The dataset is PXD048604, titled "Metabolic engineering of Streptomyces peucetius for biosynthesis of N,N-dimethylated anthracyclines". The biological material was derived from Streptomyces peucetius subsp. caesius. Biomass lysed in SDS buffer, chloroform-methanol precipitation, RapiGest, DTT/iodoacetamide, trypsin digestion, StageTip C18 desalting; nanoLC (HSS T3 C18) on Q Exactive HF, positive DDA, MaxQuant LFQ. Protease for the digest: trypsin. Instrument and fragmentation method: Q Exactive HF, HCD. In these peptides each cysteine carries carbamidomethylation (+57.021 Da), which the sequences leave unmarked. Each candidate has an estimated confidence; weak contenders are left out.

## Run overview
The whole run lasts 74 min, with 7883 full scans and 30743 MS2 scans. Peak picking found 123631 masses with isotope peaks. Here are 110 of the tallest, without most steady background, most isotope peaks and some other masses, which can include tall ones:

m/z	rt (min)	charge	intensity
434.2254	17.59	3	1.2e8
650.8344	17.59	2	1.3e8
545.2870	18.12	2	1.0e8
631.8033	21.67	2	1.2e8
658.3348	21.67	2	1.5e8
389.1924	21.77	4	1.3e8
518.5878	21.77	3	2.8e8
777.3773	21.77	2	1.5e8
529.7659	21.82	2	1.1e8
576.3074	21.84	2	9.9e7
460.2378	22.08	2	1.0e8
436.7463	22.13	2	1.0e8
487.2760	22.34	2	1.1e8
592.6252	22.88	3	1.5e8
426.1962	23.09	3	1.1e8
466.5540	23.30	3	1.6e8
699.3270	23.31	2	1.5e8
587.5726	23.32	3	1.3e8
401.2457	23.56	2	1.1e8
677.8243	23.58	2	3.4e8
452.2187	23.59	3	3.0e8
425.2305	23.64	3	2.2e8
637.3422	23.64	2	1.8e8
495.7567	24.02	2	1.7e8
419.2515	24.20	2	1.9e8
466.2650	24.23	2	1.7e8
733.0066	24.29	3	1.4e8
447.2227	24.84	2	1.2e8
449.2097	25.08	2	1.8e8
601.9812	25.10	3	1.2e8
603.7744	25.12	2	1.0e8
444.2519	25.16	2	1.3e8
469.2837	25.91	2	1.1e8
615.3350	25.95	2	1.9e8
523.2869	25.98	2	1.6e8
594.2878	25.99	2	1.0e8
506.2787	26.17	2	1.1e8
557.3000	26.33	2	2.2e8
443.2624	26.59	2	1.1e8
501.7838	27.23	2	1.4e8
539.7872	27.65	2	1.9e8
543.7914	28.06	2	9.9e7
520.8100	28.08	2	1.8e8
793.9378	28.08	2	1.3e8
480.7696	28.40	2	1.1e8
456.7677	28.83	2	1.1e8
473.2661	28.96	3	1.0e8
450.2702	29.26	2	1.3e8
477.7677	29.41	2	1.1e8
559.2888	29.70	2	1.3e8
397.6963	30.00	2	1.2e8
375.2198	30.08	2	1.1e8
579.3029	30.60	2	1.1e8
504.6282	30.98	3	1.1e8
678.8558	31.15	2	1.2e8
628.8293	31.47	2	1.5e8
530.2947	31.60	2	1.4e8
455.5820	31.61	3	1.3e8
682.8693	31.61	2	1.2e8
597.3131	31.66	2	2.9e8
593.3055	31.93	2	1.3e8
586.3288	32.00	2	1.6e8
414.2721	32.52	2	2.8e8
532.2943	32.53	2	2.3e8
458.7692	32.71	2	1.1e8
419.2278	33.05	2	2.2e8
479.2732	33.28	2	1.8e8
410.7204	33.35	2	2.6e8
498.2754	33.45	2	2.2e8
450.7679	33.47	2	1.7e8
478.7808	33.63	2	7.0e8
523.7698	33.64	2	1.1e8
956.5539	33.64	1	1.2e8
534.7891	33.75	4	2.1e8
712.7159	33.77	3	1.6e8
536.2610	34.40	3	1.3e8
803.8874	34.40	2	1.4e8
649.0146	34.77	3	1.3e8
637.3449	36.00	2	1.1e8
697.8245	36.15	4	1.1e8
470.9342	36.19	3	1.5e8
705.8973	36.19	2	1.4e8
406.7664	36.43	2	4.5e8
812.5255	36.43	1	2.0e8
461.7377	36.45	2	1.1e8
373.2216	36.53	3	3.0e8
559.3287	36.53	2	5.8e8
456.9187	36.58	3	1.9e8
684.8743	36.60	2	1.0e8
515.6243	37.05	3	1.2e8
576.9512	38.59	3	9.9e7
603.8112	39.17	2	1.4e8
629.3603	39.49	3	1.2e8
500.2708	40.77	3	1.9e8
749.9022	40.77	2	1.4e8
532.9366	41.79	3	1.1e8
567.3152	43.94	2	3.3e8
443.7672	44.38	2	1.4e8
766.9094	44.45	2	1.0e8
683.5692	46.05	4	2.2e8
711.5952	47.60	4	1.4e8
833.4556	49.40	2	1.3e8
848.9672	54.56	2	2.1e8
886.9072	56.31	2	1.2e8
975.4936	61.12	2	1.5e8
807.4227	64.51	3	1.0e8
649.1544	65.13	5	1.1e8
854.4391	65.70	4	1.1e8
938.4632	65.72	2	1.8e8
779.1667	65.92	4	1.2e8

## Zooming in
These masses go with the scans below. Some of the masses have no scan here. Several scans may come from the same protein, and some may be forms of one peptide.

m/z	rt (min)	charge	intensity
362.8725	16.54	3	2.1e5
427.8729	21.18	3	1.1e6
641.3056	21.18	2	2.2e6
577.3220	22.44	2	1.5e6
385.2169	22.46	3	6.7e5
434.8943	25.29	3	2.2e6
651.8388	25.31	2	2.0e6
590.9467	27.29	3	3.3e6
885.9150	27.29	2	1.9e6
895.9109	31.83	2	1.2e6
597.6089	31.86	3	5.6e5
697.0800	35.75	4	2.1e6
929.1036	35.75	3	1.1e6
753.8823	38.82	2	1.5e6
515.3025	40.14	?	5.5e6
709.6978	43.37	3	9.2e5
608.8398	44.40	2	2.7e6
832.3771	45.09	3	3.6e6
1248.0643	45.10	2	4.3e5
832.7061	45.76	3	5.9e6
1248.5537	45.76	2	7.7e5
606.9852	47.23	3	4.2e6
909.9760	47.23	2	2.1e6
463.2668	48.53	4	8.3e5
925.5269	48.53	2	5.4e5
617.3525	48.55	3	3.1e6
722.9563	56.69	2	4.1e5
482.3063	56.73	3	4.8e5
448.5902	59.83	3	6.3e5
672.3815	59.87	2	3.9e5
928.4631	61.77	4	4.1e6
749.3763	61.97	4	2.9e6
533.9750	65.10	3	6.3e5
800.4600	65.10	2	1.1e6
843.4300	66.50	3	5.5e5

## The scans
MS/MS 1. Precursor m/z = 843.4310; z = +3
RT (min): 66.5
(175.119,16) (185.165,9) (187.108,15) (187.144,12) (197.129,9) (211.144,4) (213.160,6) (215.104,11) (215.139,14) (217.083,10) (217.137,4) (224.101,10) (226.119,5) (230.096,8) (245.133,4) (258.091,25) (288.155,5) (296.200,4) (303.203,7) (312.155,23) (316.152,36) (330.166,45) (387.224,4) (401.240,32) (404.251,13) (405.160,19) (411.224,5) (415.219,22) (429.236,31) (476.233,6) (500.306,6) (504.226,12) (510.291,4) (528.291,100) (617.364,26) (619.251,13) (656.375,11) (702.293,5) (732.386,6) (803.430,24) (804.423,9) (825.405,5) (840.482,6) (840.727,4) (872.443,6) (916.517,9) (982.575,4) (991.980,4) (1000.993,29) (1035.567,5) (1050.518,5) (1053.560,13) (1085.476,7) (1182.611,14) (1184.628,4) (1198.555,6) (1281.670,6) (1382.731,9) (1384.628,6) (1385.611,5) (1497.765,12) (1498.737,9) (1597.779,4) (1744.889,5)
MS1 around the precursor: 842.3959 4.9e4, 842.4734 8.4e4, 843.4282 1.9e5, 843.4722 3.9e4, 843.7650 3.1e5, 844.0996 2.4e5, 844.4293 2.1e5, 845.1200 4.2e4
Match: ITDVVPCFVDTVEHIADGGVTGVK, 99%
Ions assigned: 187.108 [int. DV-CO]; 187.144 [a2]; 197.129 [b2-H2O]; 215.104 [int. DV]; 215.139 [b2]; 217.083 [int. TD]; 230.096 [int. PC-CO]; 258.091 [int. PC]; 303.203 [y3]; 312.155 [b3-H2O]; 316.152 [int. TDV]; 330.166 [b3]; 387.224 [y4-NH3]; 401.240 [a4]; 404.251 [y4]; 405.160 [int. PCF]; 411.224 [b4-H2O]; 415.219 [int. TDVV]; 429.236 [b4]; 504.226 [int. VPCF]; 510.291 [b5-H2O]; 617.364 [y7]; 619.251 [int. PCFVD]; 732.386 [y8]; 803.430 [y9]; 872.443 [y17^2]; 916.517 [y10]; 991.980 [y19-H2O^2]; 1000.993 [y19^2]; 1035.567 [y11-H2O]; 1050.518 [y20^2]; 1053.560 [y11]; 1182.611 [y12]; 1281.670 [y13]; 1382.731 [y14]; 1497.765 [y15]

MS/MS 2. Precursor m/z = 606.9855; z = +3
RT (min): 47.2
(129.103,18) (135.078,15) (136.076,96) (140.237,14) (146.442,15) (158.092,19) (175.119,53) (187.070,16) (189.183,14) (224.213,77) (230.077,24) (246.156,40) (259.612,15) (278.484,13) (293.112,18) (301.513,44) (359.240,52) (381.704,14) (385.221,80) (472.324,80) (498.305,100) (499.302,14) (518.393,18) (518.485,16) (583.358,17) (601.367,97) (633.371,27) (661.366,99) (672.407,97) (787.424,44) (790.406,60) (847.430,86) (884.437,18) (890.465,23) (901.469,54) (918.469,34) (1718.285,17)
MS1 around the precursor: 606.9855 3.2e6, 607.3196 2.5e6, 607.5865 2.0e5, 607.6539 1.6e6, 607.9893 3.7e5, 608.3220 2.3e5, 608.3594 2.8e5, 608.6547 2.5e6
Match: RIDLYEGANDAELLAR, 99%
Ions assigned: 136.076 [imm(Y)]; 158.092 [y1-NH3]; 175.119 [y1]; 187.070 [int. EG]; 230.077 [int. ND]; 246.156 [y2]; 293.112 [int. YE]; 359.240 [y3]; 385.221 [b3]; 472.324 [y4]; 498.305 [b4]; 583.358 [y5-H2O]; 601.367 [y5]; 633.371 [a5]; 661.366 [b5]; 672.407 [y6]; 787.424 [y7]; 790.406 [b6]; 847.430 [b7]; 901.469 [y8]; 918.469 [b8]

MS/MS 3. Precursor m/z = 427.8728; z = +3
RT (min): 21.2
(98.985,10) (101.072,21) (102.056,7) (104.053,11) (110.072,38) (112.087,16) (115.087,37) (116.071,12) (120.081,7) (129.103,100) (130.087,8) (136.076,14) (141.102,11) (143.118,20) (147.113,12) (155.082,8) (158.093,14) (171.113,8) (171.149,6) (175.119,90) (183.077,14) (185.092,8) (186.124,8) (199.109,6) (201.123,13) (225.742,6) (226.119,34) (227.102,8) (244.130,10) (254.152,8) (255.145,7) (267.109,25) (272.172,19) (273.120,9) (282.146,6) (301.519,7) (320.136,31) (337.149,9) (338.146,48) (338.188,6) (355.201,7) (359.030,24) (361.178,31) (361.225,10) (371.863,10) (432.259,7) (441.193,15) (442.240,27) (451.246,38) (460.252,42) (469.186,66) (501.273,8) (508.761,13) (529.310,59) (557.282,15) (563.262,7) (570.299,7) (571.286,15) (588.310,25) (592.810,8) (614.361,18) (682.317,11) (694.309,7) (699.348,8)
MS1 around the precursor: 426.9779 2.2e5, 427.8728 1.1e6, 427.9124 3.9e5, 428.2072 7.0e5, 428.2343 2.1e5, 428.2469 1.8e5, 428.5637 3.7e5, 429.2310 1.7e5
Match: HEAMPQQVADR, 99%
Ions assigned: 101.072 [imm(Q)]; 102.056 [imm(E)]; 104.053 [imm(M)]; 110.072 [imm(H)]; 112.087 [imm(R-NH3)]; 143.118 [int. VA-CO]; 158.093 [y1-NH3]; 171.113 [int. VA]; 175.119 [y1]; 226.119 [int. PQ]; 267.109 [b2]; 273.120 [y2-NH3]; 320.136 [b3-H2O]; 338.146 [b3]; 441.193 [a4]; 442.240 [y4-H2O]; 460.252 [y4]; 469.186 [b4]; 570.299 [y5-H2O]; 571.286 [y5-NH3]; 588.310 [y5]; 699.348 [y6-NH3]

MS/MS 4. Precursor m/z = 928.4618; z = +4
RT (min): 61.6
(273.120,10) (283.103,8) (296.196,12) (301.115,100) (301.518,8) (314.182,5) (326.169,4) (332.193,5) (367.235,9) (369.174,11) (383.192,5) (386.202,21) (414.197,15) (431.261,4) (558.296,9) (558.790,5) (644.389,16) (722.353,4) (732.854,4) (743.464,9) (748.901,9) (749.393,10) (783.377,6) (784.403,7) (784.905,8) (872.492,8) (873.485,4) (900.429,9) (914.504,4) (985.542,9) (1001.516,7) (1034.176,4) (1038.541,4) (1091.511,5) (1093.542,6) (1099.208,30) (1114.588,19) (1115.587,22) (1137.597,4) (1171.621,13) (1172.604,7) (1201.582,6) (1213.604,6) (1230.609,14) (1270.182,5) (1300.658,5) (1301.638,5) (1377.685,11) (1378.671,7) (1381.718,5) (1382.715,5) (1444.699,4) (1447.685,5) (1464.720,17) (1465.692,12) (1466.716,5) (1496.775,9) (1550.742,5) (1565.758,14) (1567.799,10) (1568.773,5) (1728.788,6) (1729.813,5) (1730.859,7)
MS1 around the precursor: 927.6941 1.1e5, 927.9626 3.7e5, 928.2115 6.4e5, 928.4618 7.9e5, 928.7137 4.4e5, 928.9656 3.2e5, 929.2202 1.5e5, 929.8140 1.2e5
Match: unknown

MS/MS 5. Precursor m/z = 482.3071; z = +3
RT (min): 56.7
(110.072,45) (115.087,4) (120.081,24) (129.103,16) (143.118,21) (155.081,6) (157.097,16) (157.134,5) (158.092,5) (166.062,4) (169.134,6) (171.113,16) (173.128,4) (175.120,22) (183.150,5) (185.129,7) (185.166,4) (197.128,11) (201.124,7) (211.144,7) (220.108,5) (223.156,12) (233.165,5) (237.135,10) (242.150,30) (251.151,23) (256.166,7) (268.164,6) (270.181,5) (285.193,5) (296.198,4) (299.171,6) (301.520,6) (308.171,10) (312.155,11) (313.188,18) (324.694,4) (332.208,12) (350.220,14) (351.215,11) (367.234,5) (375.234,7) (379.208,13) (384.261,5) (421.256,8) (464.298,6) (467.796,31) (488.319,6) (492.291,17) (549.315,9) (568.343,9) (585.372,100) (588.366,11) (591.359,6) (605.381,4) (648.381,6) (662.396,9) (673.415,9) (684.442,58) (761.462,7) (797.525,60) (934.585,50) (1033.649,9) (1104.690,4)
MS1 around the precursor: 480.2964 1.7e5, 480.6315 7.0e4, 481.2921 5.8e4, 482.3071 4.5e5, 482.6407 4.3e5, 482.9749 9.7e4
Match: VGIAAVHLVPLSLR, 99%
Ions assigned: 110.072 [imm(H)]; 129.103 [a2]; 143.118 [int. GI-CO]; 157.097 [b2]; 157.134 [int. IA-CO]; 158.092 [y1-NH3]; 169.134 [int. VP-CO]; 171.113 [int. GI]; 173.128 [int. LS-CO]; 175.120 [y1]; 183.150 [int. PL-CO]; 185.129 [int. IA]; 197.128 [int. VP]; 201.124 [int. LS]; 211.144 [int. PL]; 223.156 [int. HL-CO]; 237.135 [int. VH]; 242.150 [int. GIA]; 251.151 [int. HL]; 256.166 [int. IAA]; 270.181 [b3]; 308.171 [int. AVH]; 313.188 [int. GIAA]; 324.694 [b7^2]; 350.220 [int. VHL]; 375.234 [y3]; 379.208 [int. AAVH]; 421.256 [int. AVHL]; 467.796 [y8^2]; 488.319 [y4]; 568.343 [y5-NH3]; 585.372 [y5]; 588.366 [y11^2]; 648.381 [b7]; 673.415 [y13^2]; 684.442 [y6]; 761.462 [b8]; 797.525 [y7]; 934.585 [y8]; 1033.649 [y9]; 1104.690 [y10]

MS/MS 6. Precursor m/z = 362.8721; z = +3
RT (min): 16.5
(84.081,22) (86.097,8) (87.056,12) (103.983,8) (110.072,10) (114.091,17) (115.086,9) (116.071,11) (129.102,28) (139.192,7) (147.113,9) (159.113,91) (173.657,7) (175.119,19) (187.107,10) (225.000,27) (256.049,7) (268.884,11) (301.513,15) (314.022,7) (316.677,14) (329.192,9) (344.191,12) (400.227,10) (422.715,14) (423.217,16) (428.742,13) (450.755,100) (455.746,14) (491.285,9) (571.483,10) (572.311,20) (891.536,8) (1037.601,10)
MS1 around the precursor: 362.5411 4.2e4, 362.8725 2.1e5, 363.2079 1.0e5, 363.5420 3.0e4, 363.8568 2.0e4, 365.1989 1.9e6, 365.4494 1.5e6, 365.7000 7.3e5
Match: SVTARPTAAGR, 65%
Ions assigned: 159.113 [a2]; 175.119 [y1]; 187.107 [b2]; 329.192 [int. TAR]; 400.227 [y8^2]; 450.755 [y9^2]; 491.285 [y10-H2O^2]; 572.311 [y6]

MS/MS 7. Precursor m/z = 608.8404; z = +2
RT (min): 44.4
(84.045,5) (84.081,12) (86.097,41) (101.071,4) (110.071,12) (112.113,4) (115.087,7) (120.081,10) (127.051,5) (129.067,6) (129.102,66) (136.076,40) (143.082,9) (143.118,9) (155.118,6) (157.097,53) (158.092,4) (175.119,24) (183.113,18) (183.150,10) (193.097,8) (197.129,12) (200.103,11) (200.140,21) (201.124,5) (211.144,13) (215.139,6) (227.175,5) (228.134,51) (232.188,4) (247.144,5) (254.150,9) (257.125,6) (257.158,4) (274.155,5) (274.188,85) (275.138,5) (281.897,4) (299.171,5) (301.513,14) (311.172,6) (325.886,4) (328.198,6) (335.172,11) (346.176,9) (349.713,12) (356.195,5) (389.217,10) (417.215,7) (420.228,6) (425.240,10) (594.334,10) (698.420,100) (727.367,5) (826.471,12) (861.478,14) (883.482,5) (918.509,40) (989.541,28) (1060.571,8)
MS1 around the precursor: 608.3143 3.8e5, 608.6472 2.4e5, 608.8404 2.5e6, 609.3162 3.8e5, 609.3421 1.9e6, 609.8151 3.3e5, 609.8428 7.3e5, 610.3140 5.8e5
Match: GVAAGYPLVDVR, 99%
Ions assigned: 86.097 [imm(L/I)]; 101.071 [int. AG-CO]; 115.087 [int. AA-CO]; 129.067 [int. AG]; 129.102 [a2]; 136.076 [imm(Y)]; 143.082 [int. AA]; 157.097 [b2]; 158.092 [y1-NH3]; 175.119 [y1]; 183.150 [int. PL-CO]; 200.103 [int. AAG]; 200.140 [a3]; 211.144 [int. PL]; 228.134 [b3]; 257.158 [y2-NH3]; 274.188 [y2]; 299.171 [b4]; 328.198 [a5]; 349.713 [y6^2]; 356.195 [b5]; 389.217 [y3]; 425.240 [int. PLVD]; 698.420 [y6]; 861.478 [y7]; 918.509 [y8]; 989.541 [y9]; 1060.571 [y10]

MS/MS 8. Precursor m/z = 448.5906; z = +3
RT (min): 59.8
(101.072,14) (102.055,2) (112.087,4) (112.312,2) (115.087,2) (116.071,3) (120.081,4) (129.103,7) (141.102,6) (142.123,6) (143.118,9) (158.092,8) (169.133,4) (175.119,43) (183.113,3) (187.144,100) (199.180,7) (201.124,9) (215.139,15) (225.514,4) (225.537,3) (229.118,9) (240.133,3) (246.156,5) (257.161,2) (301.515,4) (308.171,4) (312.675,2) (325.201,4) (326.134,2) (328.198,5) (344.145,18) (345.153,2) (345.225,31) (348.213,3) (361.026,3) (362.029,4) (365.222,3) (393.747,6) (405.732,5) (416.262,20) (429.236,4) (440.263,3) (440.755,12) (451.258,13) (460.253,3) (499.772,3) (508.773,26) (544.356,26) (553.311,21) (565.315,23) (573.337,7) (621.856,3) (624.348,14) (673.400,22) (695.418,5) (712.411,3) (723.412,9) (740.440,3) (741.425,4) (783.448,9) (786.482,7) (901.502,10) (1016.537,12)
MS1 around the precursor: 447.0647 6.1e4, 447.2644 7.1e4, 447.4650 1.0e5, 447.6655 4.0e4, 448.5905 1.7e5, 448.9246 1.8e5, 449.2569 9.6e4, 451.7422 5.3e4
Match: TLIDDLEKAVAR, 99%
Ions assigned: 102.055 [imm(E)]; 112.087 [imm(R-NH3)]; 158.092 [y1-NH3]; 175.119 [y1]; 187.144 [a2]; 201.124 [int. ID-CO]; 215.139 [b2]; 229.118 [int. ID]; 246.156 [y2]; 328.198 [y3-NH3]; 344.145 [int. IDD]; 345.225 [y3]; 393.747 [y7^2]; 416.262 [y4]; 451.258 [y8^2]; 499.772 [y9-H2O^2]; 508.773 [y9^2]; 544.356 [y5]; 565.315 [y10^2]; 621.856 [y11^2]; 673.400 [y6]; 786.482 [y7]; 1016.537 [y9]

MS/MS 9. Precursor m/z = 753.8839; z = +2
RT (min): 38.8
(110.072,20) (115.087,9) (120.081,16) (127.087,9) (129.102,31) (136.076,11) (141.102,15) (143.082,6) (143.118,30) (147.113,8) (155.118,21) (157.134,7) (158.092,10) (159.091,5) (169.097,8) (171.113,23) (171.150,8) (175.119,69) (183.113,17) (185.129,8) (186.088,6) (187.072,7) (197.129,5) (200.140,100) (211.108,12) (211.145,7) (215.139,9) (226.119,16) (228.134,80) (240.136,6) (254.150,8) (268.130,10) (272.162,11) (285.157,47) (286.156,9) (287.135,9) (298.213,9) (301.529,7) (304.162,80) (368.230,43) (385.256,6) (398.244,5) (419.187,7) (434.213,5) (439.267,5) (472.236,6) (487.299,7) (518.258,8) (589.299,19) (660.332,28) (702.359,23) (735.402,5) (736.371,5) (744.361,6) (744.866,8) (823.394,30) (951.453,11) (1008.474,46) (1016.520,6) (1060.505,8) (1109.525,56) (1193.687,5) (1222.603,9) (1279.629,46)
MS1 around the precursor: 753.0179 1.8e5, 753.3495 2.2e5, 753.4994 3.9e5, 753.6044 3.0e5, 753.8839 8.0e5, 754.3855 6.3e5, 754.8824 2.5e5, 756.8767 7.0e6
Match: NIGLTGQYAAVDER, 99%
Ions assigned: 115.087 [int. AA-CO]; 136.076 [imm(Y)]; 143.082 [int. AA]; 143.118 [int. IG-CO]; 158.092 [y1-NH3]; 171.113 [int. IG]; 175.119 [y1]; 186.088 [int. GQ]; 197.129 [int. LT-H2O]; 200.140 [a2]; 211.108 [b2-NH3]; 215.139 [int. LT]; 228.134 [b2]; 254.150 [int. GLT-H2O]; 268.130 [b3-NH3]; 272.162 [int. GLT]; 285.157 [b3]; 287.135 [y2-NH3]; 304.162 [y2]; 398.244 [b4]; 419.187 [y3]; 518.258 [y4]; 589.299 [y5]; 660.332 [y6]; 823.394 [y7]; 951.453 [y8]; 1008.474 [y9]; 1109.525 [y10]; 1222.603 [y11]; 1279.629 [y12]

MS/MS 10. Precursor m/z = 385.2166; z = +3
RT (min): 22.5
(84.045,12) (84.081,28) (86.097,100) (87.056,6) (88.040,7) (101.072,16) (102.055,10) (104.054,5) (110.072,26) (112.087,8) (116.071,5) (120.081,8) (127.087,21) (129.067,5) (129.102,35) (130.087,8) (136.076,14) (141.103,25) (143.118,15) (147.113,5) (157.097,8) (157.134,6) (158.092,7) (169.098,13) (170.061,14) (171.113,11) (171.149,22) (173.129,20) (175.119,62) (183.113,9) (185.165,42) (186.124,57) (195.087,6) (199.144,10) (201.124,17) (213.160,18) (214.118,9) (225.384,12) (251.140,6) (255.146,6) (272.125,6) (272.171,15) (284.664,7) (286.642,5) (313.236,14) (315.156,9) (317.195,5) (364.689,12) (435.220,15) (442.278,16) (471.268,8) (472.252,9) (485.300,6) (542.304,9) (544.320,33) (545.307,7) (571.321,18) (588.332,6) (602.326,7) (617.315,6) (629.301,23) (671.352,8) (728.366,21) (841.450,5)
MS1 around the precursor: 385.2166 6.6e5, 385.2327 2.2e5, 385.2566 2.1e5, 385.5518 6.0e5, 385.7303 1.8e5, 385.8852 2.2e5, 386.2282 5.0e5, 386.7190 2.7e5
Match: NVVLVGHSGSGK, 99%
Ions assigned: 84.081 [imm(K-NH3)]; 86.097 [imm(L/I)]; 87.056 [a1]; 110.072 [imm(H)]; 129.102 [y1-H2O]; 130.087 [y1-NH3]; 147.113 [y1]; 186.124 [a2]; 214.118 [b2]; 286.642 [y6^2]; 315.156 [y7^2]; 364.689 [y8^2]; 435.220 [y5]; 629.301 [y7]; 728.366 [y8]; 841.450 [y9]

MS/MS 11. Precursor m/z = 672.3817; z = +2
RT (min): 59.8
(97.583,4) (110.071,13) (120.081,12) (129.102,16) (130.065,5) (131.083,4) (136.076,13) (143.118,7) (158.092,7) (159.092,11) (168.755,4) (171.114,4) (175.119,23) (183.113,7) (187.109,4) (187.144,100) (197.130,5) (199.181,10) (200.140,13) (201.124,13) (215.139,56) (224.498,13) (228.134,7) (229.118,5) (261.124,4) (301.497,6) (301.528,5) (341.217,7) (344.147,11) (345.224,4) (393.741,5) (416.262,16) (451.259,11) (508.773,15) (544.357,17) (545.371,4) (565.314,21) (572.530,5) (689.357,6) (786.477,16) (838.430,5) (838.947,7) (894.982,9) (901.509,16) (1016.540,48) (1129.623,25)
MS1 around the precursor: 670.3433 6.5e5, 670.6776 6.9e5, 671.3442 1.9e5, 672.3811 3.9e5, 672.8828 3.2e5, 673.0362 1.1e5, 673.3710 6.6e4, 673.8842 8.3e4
Same neutral mass as scan 8, at another charge and at about the same time. The peaks in common include that scan's y4, y5, y7, y7^2, y8^2, y9, y9^2 and y10^2.
Match: TLIDDLEKAVAR, 99%
Ions assigned: 143.118 [int. AV-CO]; 158.092 [y1-NH3]; 171.114 [int. AV]; 175.119 [y1]; 187.144 [a2]; 197.130 [b2-H2O]; 200.140 [int. KA]; 201.124 [int. ID-CO]; 215.139 [b2]; 229.118 [int. ID]; 344.147 [int. IDD]; 345.224 [y3]; 393.741 [y7^2]; 416.262 [y4]; 451.259 [y8^2]; 508.773 [y9^2]; 544.357 [y5]; 565.314 [y10^2]; 786.477 [y7]; 901.509 [y8]; 1016.540 [y9]; 1129.623 [y10]

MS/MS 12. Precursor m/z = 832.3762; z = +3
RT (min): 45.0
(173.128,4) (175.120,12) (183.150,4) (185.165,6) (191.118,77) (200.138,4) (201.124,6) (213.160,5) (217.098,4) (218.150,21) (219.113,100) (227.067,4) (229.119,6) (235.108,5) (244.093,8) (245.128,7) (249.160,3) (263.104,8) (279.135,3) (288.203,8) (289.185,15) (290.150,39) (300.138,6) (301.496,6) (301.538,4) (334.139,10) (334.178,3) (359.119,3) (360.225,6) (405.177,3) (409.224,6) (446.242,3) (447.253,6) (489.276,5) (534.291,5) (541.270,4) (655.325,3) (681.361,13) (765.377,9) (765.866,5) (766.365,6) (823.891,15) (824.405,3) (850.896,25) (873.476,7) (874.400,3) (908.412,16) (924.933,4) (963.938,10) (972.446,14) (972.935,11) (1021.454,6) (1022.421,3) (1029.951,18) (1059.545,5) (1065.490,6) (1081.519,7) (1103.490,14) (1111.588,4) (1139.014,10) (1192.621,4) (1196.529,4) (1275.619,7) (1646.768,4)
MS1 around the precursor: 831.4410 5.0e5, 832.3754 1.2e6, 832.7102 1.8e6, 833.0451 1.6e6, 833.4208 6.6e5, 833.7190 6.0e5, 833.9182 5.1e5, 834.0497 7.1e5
Match: FAAFDQDGNGYIDREDFSSAAAK, 99%
Ions assigned: 191.118 [a2]; 200.138 [y2-H2O]; 201.124 [y2-NH3]; 217.098 [int. FS-H2O]; 218.150 [y2]; 219.113 [b2]; 229.119 [int. ID]; 235.108 [int. FS]; 244.093 [int. DQ]; 263.104 [int. FD]; 289.185 [y3]; 290.150 [b3]; 334.139 [int. AFD]; 334.178 [int. GYI]; 359.119 [int. DQD]; 360.225 [y4]; 405.177 [int. AAFD]; 447.253 [y5]; 534.291 [y6]; 541.270 [y10^2]; 655.325 [y12^2]; 681.361 [y7]; 765.377 [y14^2]; 850.896 [y16^2]; 908.412 [y17^2]; 963.938 [y18-NH3^2]; 972.446 [y18^2]; 1021.454 [y19-NH3^2]; 1029.951 [y19^2]; 1081.519 [y10]; 1103.490 [y20^2]; 1139.014 [y21^2]

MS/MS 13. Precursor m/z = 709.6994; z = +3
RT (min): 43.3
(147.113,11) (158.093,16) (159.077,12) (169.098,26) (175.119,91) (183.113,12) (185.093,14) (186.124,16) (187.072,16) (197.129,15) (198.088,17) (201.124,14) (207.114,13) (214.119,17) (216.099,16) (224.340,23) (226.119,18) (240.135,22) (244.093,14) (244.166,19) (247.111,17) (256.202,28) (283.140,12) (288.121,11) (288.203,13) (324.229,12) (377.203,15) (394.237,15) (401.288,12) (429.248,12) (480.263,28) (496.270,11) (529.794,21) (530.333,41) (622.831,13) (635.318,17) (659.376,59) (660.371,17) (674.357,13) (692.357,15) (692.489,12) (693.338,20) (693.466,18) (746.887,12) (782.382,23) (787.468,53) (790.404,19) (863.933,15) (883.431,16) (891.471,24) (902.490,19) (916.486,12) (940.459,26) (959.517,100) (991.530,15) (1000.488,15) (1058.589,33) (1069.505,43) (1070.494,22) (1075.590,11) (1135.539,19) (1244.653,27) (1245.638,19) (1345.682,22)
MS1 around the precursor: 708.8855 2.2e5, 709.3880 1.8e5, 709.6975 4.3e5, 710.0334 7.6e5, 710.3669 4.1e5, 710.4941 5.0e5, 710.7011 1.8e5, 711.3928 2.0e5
Match: KGSQFSFTGEVGDKEELLR, 99%
Ions assigned: 158.093 [y1-NH3]; 159.077 [int. TG]; 169.098 [b2-NH3]; 175.119 [y1]; 186.124 [b2]; 187.072 [int. GE]; 198.088 [int. SQ-H2O]; 216.099 [int. SQ]; 288.121 [int. TGE]; 288.203 [y2]; 394.237 [y6^2]; 401.288 [y3]; 480.263 [y8^2]; 529.794 [y9^2]; 530.333 [y4]; 622.831 [y11^2]; 635.318 [b6]; 659.376 [y5]; 746.887 [y13^2]; 782.382 [b7]; 787.468 [y6]; 790.404 [y14^2]; 863.933 [y15^2]; 883.431 [b8]; 902.490 [y7]; 940.459 [b9]; 959.517 [y8]; 1058.589 [y9]; 1069.505 [b10]; 1244.653 [y11]; 1345.682 [y12]

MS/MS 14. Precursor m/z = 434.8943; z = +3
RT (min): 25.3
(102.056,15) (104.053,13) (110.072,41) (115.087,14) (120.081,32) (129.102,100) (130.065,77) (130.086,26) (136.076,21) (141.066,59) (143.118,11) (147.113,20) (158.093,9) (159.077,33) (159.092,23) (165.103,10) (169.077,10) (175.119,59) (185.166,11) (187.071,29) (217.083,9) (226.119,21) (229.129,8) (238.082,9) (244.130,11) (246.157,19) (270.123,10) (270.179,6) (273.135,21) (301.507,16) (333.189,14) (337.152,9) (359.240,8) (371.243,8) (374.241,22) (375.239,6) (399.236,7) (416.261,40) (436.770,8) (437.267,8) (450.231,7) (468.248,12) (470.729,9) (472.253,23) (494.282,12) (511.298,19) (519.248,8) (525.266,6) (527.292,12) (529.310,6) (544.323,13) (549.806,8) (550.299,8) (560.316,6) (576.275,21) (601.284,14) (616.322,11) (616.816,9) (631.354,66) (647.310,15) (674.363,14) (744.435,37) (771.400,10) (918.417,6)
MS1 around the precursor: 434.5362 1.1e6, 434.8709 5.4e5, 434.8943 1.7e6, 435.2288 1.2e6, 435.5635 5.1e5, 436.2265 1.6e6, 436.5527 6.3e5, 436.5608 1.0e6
Match: ADEDKLSQGLAR, 99%
Ions assigned: 102.056 [imm(E)]; 158.093 [y1-NH3]; 159.077 [a2]; 175.119 [y1]; 187.071 [b2]; 229.129 [y2-NH3]; 246.157 [y2]; 359.240 [y3]; 399.236 [y4-NH3]; 416.261 [y4]; 436.770 [y8^2]; 437.267 [y8^2+i]; 494.282 [y9^2]; 527.292 [y5-NH3]; 544.323 [y5]; 549.806 [y10-H2O^2]; 550.299 [y10-NH3^2]; 616.322 [y11^2]; 631.354 [y6]; 744.435 [y7]

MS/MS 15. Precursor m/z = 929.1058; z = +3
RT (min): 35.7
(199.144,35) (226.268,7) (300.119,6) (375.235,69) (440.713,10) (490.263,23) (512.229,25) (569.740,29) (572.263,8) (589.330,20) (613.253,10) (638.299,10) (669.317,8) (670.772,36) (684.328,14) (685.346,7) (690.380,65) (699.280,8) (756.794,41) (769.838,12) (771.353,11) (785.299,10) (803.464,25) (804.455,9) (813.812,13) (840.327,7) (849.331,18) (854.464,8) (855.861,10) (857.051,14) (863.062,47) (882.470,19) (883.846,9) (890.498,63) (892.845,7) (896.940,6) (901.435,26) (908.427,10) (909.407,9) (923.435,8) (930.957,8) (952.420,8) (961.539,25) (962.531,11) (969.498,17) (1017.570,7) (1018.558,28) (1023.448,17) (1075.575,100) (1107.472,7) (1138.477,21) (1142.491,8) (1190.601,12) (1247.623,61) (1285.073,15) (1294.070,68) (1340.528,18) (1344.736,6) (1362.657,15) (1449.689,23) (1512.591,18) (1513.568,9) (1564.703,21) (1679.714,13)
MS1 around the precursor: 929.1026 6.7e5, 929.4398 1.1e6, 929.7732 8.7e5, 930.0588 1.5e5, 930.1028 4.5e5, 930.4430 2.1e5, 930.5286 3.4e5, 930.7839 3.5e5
Match: VVPSDREVSHDDSDGDGGASITVDLSR, 99%
Ions assigned: 199.144 [b2]; 300.119 [int. PSD]; 375.235 [y3]; 490.263 [y4]; 589.330 [y5]; 684.328 [int. PSDREV]; 690.380 [y6]; 769.838 [b14^2]; 803.464 [y7]; 855.861 [b16^2]; 863.062 [y25^3]; 882.470 [b8]; 890.498 [y8]; 923.435 [precursor-NH3^3]; 952.420 [y19^2]; 961.539 [y9]; 969.498 [b9]; 1018.558 [y10]; 1075.575 [y11]; 1190.601 [y12]; 1247.623 [y13]; 1285.073 [y25-H2O^2]; 1294.070 [y25^2]; 1362.657 [y14]; 1449.689 [y15]; 1564.703 [y16]; 1679.714 [y17]

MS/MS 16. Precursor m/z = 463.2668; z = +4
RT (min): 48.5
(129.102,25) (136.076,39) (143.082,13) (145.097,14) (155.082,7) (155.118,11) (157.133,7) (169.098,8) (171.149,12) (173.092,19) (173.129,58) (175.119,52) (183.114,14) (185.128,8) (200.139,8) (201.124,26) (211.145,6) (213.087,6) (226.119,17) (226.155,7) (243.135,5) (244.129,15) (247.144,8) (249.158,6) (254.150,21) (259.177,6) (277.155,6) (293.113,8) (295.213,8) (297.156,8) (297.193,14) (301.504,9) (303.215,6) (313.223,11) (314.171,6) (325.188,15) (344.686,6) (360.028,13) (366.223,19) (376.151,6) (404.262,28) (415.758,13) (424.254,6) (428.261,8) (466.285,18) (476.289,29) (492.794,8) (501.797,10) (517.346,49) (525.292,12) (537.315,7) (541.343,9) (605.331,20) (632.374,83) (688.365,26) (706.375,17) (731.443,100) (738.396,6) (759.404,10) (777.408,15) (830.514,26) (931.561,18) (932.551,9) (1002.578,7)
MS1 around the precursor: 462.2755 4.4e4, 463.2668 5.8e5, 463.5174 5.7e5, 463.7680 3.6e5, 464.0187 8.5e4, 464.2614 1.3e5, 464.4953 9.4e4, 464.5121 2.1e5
Match: KALYETAAATVVDITKR, 99%
Ions assigned: 136.076 [imm(Y)]; 143.082 [int. AA]; 145.097 [int. TA-CO]; 155.082 [int. TA-H2O]; 157.133 [int. AL-CO]; 173.092 [int. TA]; 173.129 [int. TV-CO]; 175.119 [y1]; 183.114 [b2-NH3]; 185.128 [int. AL]; 200.139 [b2]; 201.124 [int. TV]; 226.119 [int. TAA-H2O]; 244.129 [int. TAA]; 249.158 [int. LY-CO]; 259.177 [y4^2]; 277.155 [int. LY]; 293.113 [int. YE]; 295.213 [b3-H2O]; 303.215 [y2]; 313.223 [b3]; 314.171 [int. VVD]; 344.686 [b6-H2O^2]; 366.223 [y6^2]; 404.262 [y3]; 415.758 [y7^2]; 466.285 [y8^2]; 476.289 [b4]; 492.794 [y9-H2O^2]; 501.797 [y9^2]; 517.346 [y4]; 537.315 [y10^2]; 605.331 [b5]; 632.374 [y5]; 688.365 [b6-H2O]; 706.375 [b6]; 731.443 [y6]; 759.404 [b7-H2O]; 777.408 [b7]; 830.514 [y7]; 931.561 [y8]; 1002.578 [y9]

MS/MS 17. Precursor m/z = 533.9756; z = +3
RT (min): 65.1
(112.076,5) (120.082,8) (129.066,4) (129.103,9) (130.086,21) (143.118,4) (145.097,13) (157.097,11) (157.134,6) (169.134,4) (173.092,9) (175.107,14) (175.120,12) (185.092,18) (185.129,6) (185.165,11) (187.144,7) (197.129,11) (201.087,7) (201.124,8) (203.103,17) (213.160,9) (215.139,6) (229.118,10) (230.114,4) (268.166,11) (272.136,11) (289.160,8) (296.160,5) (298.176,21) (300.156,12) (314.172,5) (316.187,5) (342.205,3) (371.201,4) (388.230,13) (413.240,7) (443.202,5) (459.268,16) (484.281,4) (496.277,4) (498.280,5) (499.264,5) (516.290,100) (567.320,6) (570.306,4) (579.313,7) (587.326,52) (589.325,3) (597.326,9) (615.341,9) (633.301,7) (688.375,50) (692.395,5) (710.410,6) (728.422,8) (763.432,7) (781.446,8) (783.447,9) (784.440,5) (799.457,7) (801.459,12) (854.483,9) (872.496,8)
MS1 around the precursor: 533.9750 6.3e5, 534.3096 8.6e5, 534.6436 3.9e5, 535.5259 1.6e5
Match: TTLVEALALTAGAVNR, 99%
Ions assigned: 129.066 [int. AG]; 145.097 [int. TA-CO]; 157.134 [int. AL-CO]; 173.092 [int. TA]; 175.107 [a2]; 175.120 [y1]; 185.092 [b2-H2O]; 185.129 [int. AL]; 185.165 [int. LV-CO]; 187.144 [int. TL-CO]; 197.129 [int. TL-H2O]; 201.087 [int. EA]; 201.124 [int. VE-CO]; 203.103 [b2]; 213.160 [int. LV]; 215.139 [int. TL]; 229.118 [int. VE]; 230.114 [int. TAG]; 272.136 [y2-NH3]; 289.160 [y2]; 296.160 [int. EAL-H2O]; 298.176 [b3-H2O]; 300.156 [int. VEA]; 314.172 [int. EAL]; 316.187 [b3]; 342.205 [int. LVE]; 371.201 [y3-NH3]; 388.230 [y3]; 413.240 [int. LVEA]; 459.268 [y4]; 499.264 [y5-NH3]; 516.290 [y5]; 570.306 [y6-NH3]; 587.326 [y6]; 597.326 [b6-H2O]; 615.341 [b6]; 688.375 [y7]; 710.410 [b7-H2O]; 728.422 [b7]; 781.446 [b8-H2O]; 783.447 [y8-H2O]; 784.440 [y8-NH3]; 799.457 [b8]; 801.459 [y8]; 854.483 [y9-H2O]; 872.496 [y9]

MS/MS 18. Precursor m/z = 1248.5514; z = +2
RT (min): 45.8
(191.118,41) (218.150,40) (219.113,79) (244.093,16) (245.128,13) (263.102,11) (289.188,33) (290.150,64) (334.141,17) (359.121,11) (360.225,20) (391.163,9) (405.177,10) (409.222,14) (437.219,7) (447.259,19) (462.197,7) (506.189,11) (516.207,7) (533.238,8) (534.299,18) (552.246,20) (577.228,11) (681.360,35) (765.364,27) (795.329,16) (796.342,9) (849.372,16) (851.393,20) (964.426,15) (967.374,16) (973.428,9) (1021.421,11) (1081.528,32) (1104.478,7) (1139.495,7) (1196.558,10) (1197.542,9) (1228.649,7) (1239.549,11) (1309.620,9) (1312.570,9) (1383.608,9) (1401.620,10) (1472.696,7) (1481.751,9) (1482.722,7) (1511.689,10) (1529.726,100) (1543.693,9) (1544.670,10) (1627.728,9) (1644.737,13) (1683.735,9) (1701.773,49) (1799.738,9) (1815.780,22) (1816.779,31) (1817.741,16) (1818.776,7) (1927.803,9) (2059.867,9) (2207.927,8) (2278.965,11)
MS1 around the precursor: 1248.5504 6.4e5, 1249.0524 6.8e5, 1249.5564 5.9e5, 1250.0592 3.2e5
Relative to scan 12, the neutral mass is about 0.98 Da heavier. Recurring here: scan 12's b3, y2, y3, y4, y5, y7, y10 and y14^2. Moved by the same mass, divided by the ion's charge: that scan's y16^2 to 851.393, y21^2 to 1139.495.
Match: FAAFDQDGN(deam)GYIDREDFSSAAAK, 99%
Ions assigned: 191.118 [a2]; 218.150 [y2]; 219.113 [b2]; 244.093 [int. DQ]; 263.102 [int. FD]; 289.188 [y3]; 290.150 [b3]; 334.141 [int. AFD]; 359.121 [int. DQD]; 360.225 [y4]; 391.163 [int. FDQ]; 405.177 [int. AAFD]; 409.222 [a4]; 437.219 [b4]; 447.259 [y5]; 462.197 [int. AFDQ]; 506.189 [int. FDQD]; 516.207 [int. DRED]; 552.246 [b5]; 681.360 [y7]; 765.364 [y14^2]; 795.329 [b7]; 851.393 [y16^2]; 964.426 [y18-NH3^2]; 967.374 [b9]; 1021.421 [y19-H2O^2]; 1081.528 [y10]; 1104.478 [b20^2]; 1139.495 [y21^2]; 1196.558 [y11]; 1239.549 [precursor-H2O^2]; 1309.620 [y12]; 1472.696 [y13]; 1511.689 [y14-H2O]; 1529.726 [y14]; 1627.728 [y15-NH3]; 1644.737 [y15]; 1683.735 [y16-H2O]; 1701.773 [y16]; 1815.780 [b16]; 1816.779 [y17]; 1927.803 [y18-NH3]; 2059.867 [y19]; 2207.927 [b20]; 2278.965 [b21]

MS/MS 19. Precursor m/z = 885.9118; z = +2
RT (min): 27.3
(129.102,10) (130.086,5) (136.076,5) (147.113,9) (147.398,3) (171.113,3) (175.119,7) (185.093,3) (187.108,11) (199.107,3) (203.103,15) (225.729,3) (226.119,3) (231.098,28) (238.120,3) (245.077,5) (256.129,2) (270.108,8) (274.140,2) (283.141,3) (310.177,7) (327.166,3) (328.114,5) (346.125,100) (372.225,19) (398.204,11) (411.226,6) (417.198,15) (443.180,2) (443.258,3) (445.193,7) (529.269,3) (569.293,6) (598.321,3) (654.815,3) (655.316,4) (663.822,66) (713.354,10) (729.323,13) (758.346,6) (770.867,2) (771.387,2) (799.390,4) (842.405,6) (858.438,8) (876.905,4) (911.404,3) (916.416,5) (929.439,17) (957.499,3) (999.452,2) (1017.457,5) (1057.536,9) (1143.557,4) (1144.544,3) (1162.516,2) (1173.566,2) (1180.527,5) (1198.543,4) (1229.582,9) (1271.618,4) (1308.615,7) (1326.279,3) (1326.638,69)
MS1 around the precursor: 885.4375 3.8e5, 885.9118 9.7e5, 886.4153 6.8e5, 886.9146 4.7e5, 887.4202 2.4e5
Match: TEDVPGDKSICGTTYK, 90%
Ions assigned: 129.102 [y1-H2O]; 130.086 [y1-NH3]; 136.076 [imm(Y)]; 147.113 [y1]; 203.103 [a2]; 231.098 [b2]; 245.077 [int. ED]; 270.108 [int. PGD]; 310.177 [y2]; 328.114 [b3-H2O]; 346.125 [b3]; 398.204 [int. PGDK]; 411.226 [y3]; 417.198 [a4]; 445.193 [b4]; 529.269 [y9^2]; 569.293 [y5]; 598.321 [int. PGDKSI]; 654.815 [y12-H2O^2]; 655.316 [y12-H2O^2+i]; 663.822 [y12^2]; 713.354 [y13^2]; 729.323 [y6]; 770.867 [y14^2]; 876.905 [precursor-H2O^2]; 911.404 [b9-H2O]; 1057.536 [y9]; 1229.582 [y11]; 1308.615 [y12-H2O]; 1326.638 [y12]

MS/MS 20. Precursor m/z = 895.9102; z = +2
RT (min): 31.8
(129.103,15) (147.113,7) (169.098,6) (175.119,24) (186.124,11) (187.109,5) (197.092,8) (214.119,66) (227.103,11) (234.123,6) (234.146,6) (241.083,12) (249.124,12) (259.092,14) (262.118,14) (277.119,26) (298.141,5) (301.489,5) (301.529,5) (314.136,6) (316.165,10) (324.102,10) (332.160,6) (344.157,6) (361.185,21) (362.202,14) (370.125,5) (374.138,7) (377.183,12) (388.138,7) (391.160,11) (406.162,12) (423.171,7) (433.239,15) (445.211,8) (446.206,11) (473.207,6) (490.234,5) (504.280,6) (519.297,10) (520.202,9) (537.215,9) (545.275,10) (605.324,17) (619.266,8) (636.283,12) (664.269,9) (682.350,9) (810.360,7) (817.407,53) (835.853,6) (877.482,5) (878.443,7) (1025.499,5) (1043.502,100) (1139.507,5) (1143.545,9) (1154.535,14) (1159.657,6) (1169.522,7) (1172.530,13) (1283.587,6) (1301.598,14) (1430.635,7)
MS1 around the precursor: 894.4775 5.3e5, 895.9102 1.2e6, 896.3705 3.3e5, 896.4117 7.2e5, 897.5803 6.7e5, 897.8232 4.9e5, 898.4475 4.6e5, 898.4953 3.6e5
Match: VNFEEEPEPDTAAGASK, 99%
Ions assigned: 129.103 [y1-H2O]; 147.113 [y1]; 186.124 [a2]; 197.092 [b2-NH3]; 214.119 [b2]; 227.103 [int. EP]; 234.123 [int. NF-CO]; 234.146 [y2]; 241.083 [int. EE-H2O]; 249.124 [int. FE-CO]; 259.092 [int. EE]; 262.118 [int. NF]; 277.119 [int. FE]; 314.136 [int. PDT]; 344.157 [b3-NH3]; 361.185 [b3]; 362.202 [y4]; 370.125 [int. EEE-H2O]; 388.138 [int. EEE]; 391.160 [int. NFE]; 406.162 [int. FEE]; 433.239 [y5]; 473.207 [b4-NH3]; 490.234 [b4]; 504.280 [y6]; 520.202 [int. NFEE]; 605.324 [y7]; 619.266 [b5]; 817.407 [y9]; 1025.499 [y11-H2O]; 1043.502 [y11]; 1154.535 [y12-H2O]; 1172.530 [y12]; 1283.587 [y13-H2O]; 1301.598 [y13]; 1430.635 [y14]

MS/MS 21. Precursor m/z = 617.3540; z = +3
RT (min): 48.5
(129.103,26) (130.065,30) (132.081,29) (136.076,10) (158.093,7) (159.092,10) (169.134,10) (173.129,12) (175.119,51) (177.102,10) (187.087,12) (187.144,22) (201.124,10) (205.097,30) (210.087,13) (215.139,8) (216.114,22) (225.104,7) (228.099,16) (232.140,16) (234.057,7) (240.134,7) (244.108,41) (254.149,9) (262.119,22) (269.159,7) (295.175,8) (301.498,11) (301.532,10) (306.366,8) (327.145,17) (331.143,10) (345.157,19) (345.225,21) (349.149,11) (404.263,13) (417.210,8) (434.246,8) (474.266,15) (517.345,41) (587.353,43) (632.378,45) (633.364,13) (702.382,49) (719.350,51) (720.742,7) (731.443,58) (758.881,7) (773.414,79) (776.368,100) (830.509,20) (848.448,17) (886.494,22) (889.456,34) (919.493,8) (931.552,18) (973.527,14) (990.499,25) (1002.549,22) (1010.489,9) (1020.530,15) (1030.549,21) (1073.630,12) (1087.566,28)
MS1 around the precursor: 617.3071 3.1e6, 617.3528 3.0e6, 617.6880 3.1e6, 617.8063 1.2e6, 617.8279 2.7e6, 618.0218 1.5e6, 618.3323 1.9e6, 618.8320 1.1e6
Same neutral mass as scan 16, in a different charge state and at about the same time. The peaks in common include scan 16's y1, y3, y4, y5, y6, y7 and y8.
Match: KALYETAAATVVDITKR, 99%
Ions assigned: 136.076 [imm(Y)]; 158.093 [y1-NH3]; 175.119 [y1]; 404.263 [y3]; 517.345 [y4]; 632.378 [y5]; 731.443 [y6]; 830.509 [y7]; 848.448 [b8]; 919.493 [b9]; 931.552 [y8]; 1020.530 [b10]; 1073.630 [y10]
Probably co-isolated: FGGSLADLEAVR (2+), giving 205.097 [b2]; 262.119 [b3]; 345.225 [y3]; 349.149 [b4]; 474.266 [y4]; 587.353 [y5]; 702.382 [y6]; 773.414 [y7]; 886.494 [y8]; 973.527 [y9]; 1030.549 [y10]

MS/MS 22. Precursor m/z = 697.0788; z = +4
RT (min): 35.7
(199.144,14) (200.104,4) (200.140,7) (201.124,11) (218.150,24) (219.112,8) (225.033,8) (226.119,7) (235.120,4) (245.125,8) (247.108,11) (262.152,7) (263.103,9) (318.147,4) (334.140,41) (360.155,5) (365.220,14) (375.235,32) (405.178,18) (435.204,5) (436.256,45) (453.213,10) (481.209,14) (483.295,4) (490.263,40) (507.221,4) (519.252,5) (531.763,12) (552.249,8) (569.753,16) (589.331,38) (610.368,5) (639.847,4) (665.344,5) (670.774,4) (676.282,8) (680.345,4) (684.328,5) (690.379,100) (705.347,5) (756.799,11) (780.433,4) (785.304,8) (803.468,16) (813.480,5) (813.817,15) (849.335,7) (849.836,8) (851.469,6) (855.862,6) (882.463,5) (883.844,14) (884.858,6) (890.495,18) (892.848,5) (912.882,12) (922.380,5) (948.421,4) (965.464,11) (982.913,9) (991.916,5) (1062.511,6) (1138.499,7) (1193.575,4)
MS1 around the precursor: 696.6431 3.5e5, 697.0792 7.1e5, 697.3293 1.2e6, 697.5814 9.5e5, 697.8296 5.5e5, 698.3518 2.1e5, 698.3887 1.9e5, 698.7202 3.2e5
Same neutral mass as scan 15, at another charge and at about the same time. Recurring here: that scan's b8, b16^2, y3, y4, y5, y6, y7 and y8.
Match: VVPSDREVSHDDSDGDGGASITVDLSR, 90%
Ions assigned: 199.144 [b2]; 201.124 [int. SI]; 245.125 [y2-NH3]; 262.152 [y2]; 365.220 [b4-H2O]; 375.235 [y3]; 453.213 [int. EVSH]; 490.263 [y4]; 589.331 [y5]; 684.328 [int. PSDREV]; 690.379 [y6]; 803.468 [y7]; 855.862 [b16^2]; 882.463 [b8]; 890.495 [y8]; 912.882 [b18^2]; 982.913 [b20-H2O^2]; 991.916 [b20^2]

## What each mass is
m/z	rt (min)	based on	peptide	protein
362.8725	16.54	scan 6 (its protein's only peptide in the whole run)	SVTARPTAAGR (uncertain)	MarR family transcriptional regulator (A0ABY6IDS6), if the peptide is right (rests on one peptide)
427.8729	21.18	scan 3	HEAMPQQVADR	Elongation factor G-like protein EF-G2 (A0ABY6IHC0)
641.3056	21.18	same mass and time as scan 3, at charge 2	HEAMPQQVADR	Elongation factor G-like protein EF-G2 (A0ABY6IHC0)
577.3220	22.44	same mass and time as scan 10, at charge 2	NVVLVGHSGSGK	Elongation factor G-like protein EF-G2 (A0ABY6IHC0)
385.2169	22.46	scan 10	NVVLVGHSGSGK	Elongation factor G-like protein EF-G2 (A0ABY6IHC0)
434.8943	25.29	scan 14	ADEDKLSQGLAR	Elongation factor G-like protein EF-G2 (A0ABY6IHC0)
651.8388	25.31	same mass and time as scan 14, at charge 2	ADEDKLSQGLAR	Elongation factor G-like protein EF-G2 (A0ABY6IHC0)
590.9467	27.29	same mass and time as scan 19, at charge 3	TEDVPGDKSICGTTYK	-
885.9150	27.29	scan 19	TEDVPGDKSICGTTYK	-
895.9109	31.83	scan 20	VNFEEEPEPDTAAGASK	-
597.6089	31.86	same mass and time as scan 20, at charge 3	VNFEEEPEPDTAAGASK	-
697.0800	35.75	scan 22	VVPSDREVSHDDSDGDGGASITVDLSR	-
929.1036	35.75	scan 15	VVPSDREVSHDDSDGDGGASITVDLSR	-
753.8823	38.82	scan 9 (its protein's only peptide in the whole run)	NIGLTGQYAAVDER	ATP-binding cassette domain-containing protein (A0ABY6IFZ7) (rests on one peptide)
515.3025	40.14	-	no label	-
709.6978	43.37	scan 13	KGSQFSFTGEVGDKEELLR	-
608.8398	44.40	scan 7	GVAAGYPLVDVR	Elongation factor G-like protein EF-G2 (A0ABY6IHC0)
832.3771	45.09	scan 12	FAAFDQDGNGYIDREDFSSAAAK	-
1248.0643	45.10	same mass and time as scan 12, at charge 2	FAAFDQDGNGYIDREDFSSAAAK	-
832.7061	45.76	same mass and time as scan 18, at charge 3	FAAFDQDGN(deam)GYIDREDFSSAAAK	-
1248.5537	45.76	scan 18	FAAFDQDGN(deam)GYIDREDFSSAAAK	-
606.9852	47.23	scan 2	RIDLYEGANDAELLAR	-
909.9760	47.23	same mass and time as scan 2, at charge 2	RIDLYEGANDAELLAR	-
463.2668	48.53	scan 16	KALYETAAATVVDITKR	-
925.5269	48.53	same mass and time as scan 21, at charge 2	KALYETAAATVVDITKR	-
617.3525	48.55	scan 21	KALYETAAATVVDITKR	-
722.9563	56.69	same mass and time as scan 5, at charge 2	VGIAAVHLVPLSLR	NUDIX hydrolase (A0ABY6I8D8)
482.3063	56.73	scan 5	VGIAAVHLVPLSLR	NUDIX hydrolase (A0ABY6I8D8)
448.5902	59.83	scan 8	TLIDDLEKAVAR	Elongation factor G-like protein EF-G2 (A0ABY6IHC0)
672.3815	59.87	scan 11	TLIDDLEKAVAR	Elongation factor G-like protein EF-G2 (A0ABY6IHC0)
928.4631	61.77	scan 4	no label	-
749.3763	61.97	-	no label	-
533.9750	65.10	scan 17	TTLVEALALTAGAVNR	Elongation factor G-like protein EF-G2 (A0ABY6IHC0)
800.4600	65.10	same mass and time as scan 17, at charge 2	TTLVEALALTAGAVNR	Elongation factor G-like protein EF-G2 (A0ABY6IHC0)
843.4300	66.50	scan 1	ITDVVPCFVDTVEHIADGGVTGVK	NUDIX hydrolase (A0ABY6I8D8)

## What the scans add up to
- Scans 1 and 5: 2 peptides of NUDIX hydrolase (OGH68_18440, A0ABY6I8D8). These scans cover residues 65-88 and 127-140 of its 159 residues.
- Scans 3, 7, 8, 10, 11, 14 and 17: 6 peptides of Elongation factor G-like protein EF-G2 (OGH68_06285, A0ABY6IHC0). These scans cover residues 27-54, 266-277, 459-470, 593-604 and 717-727 of its 736 residues.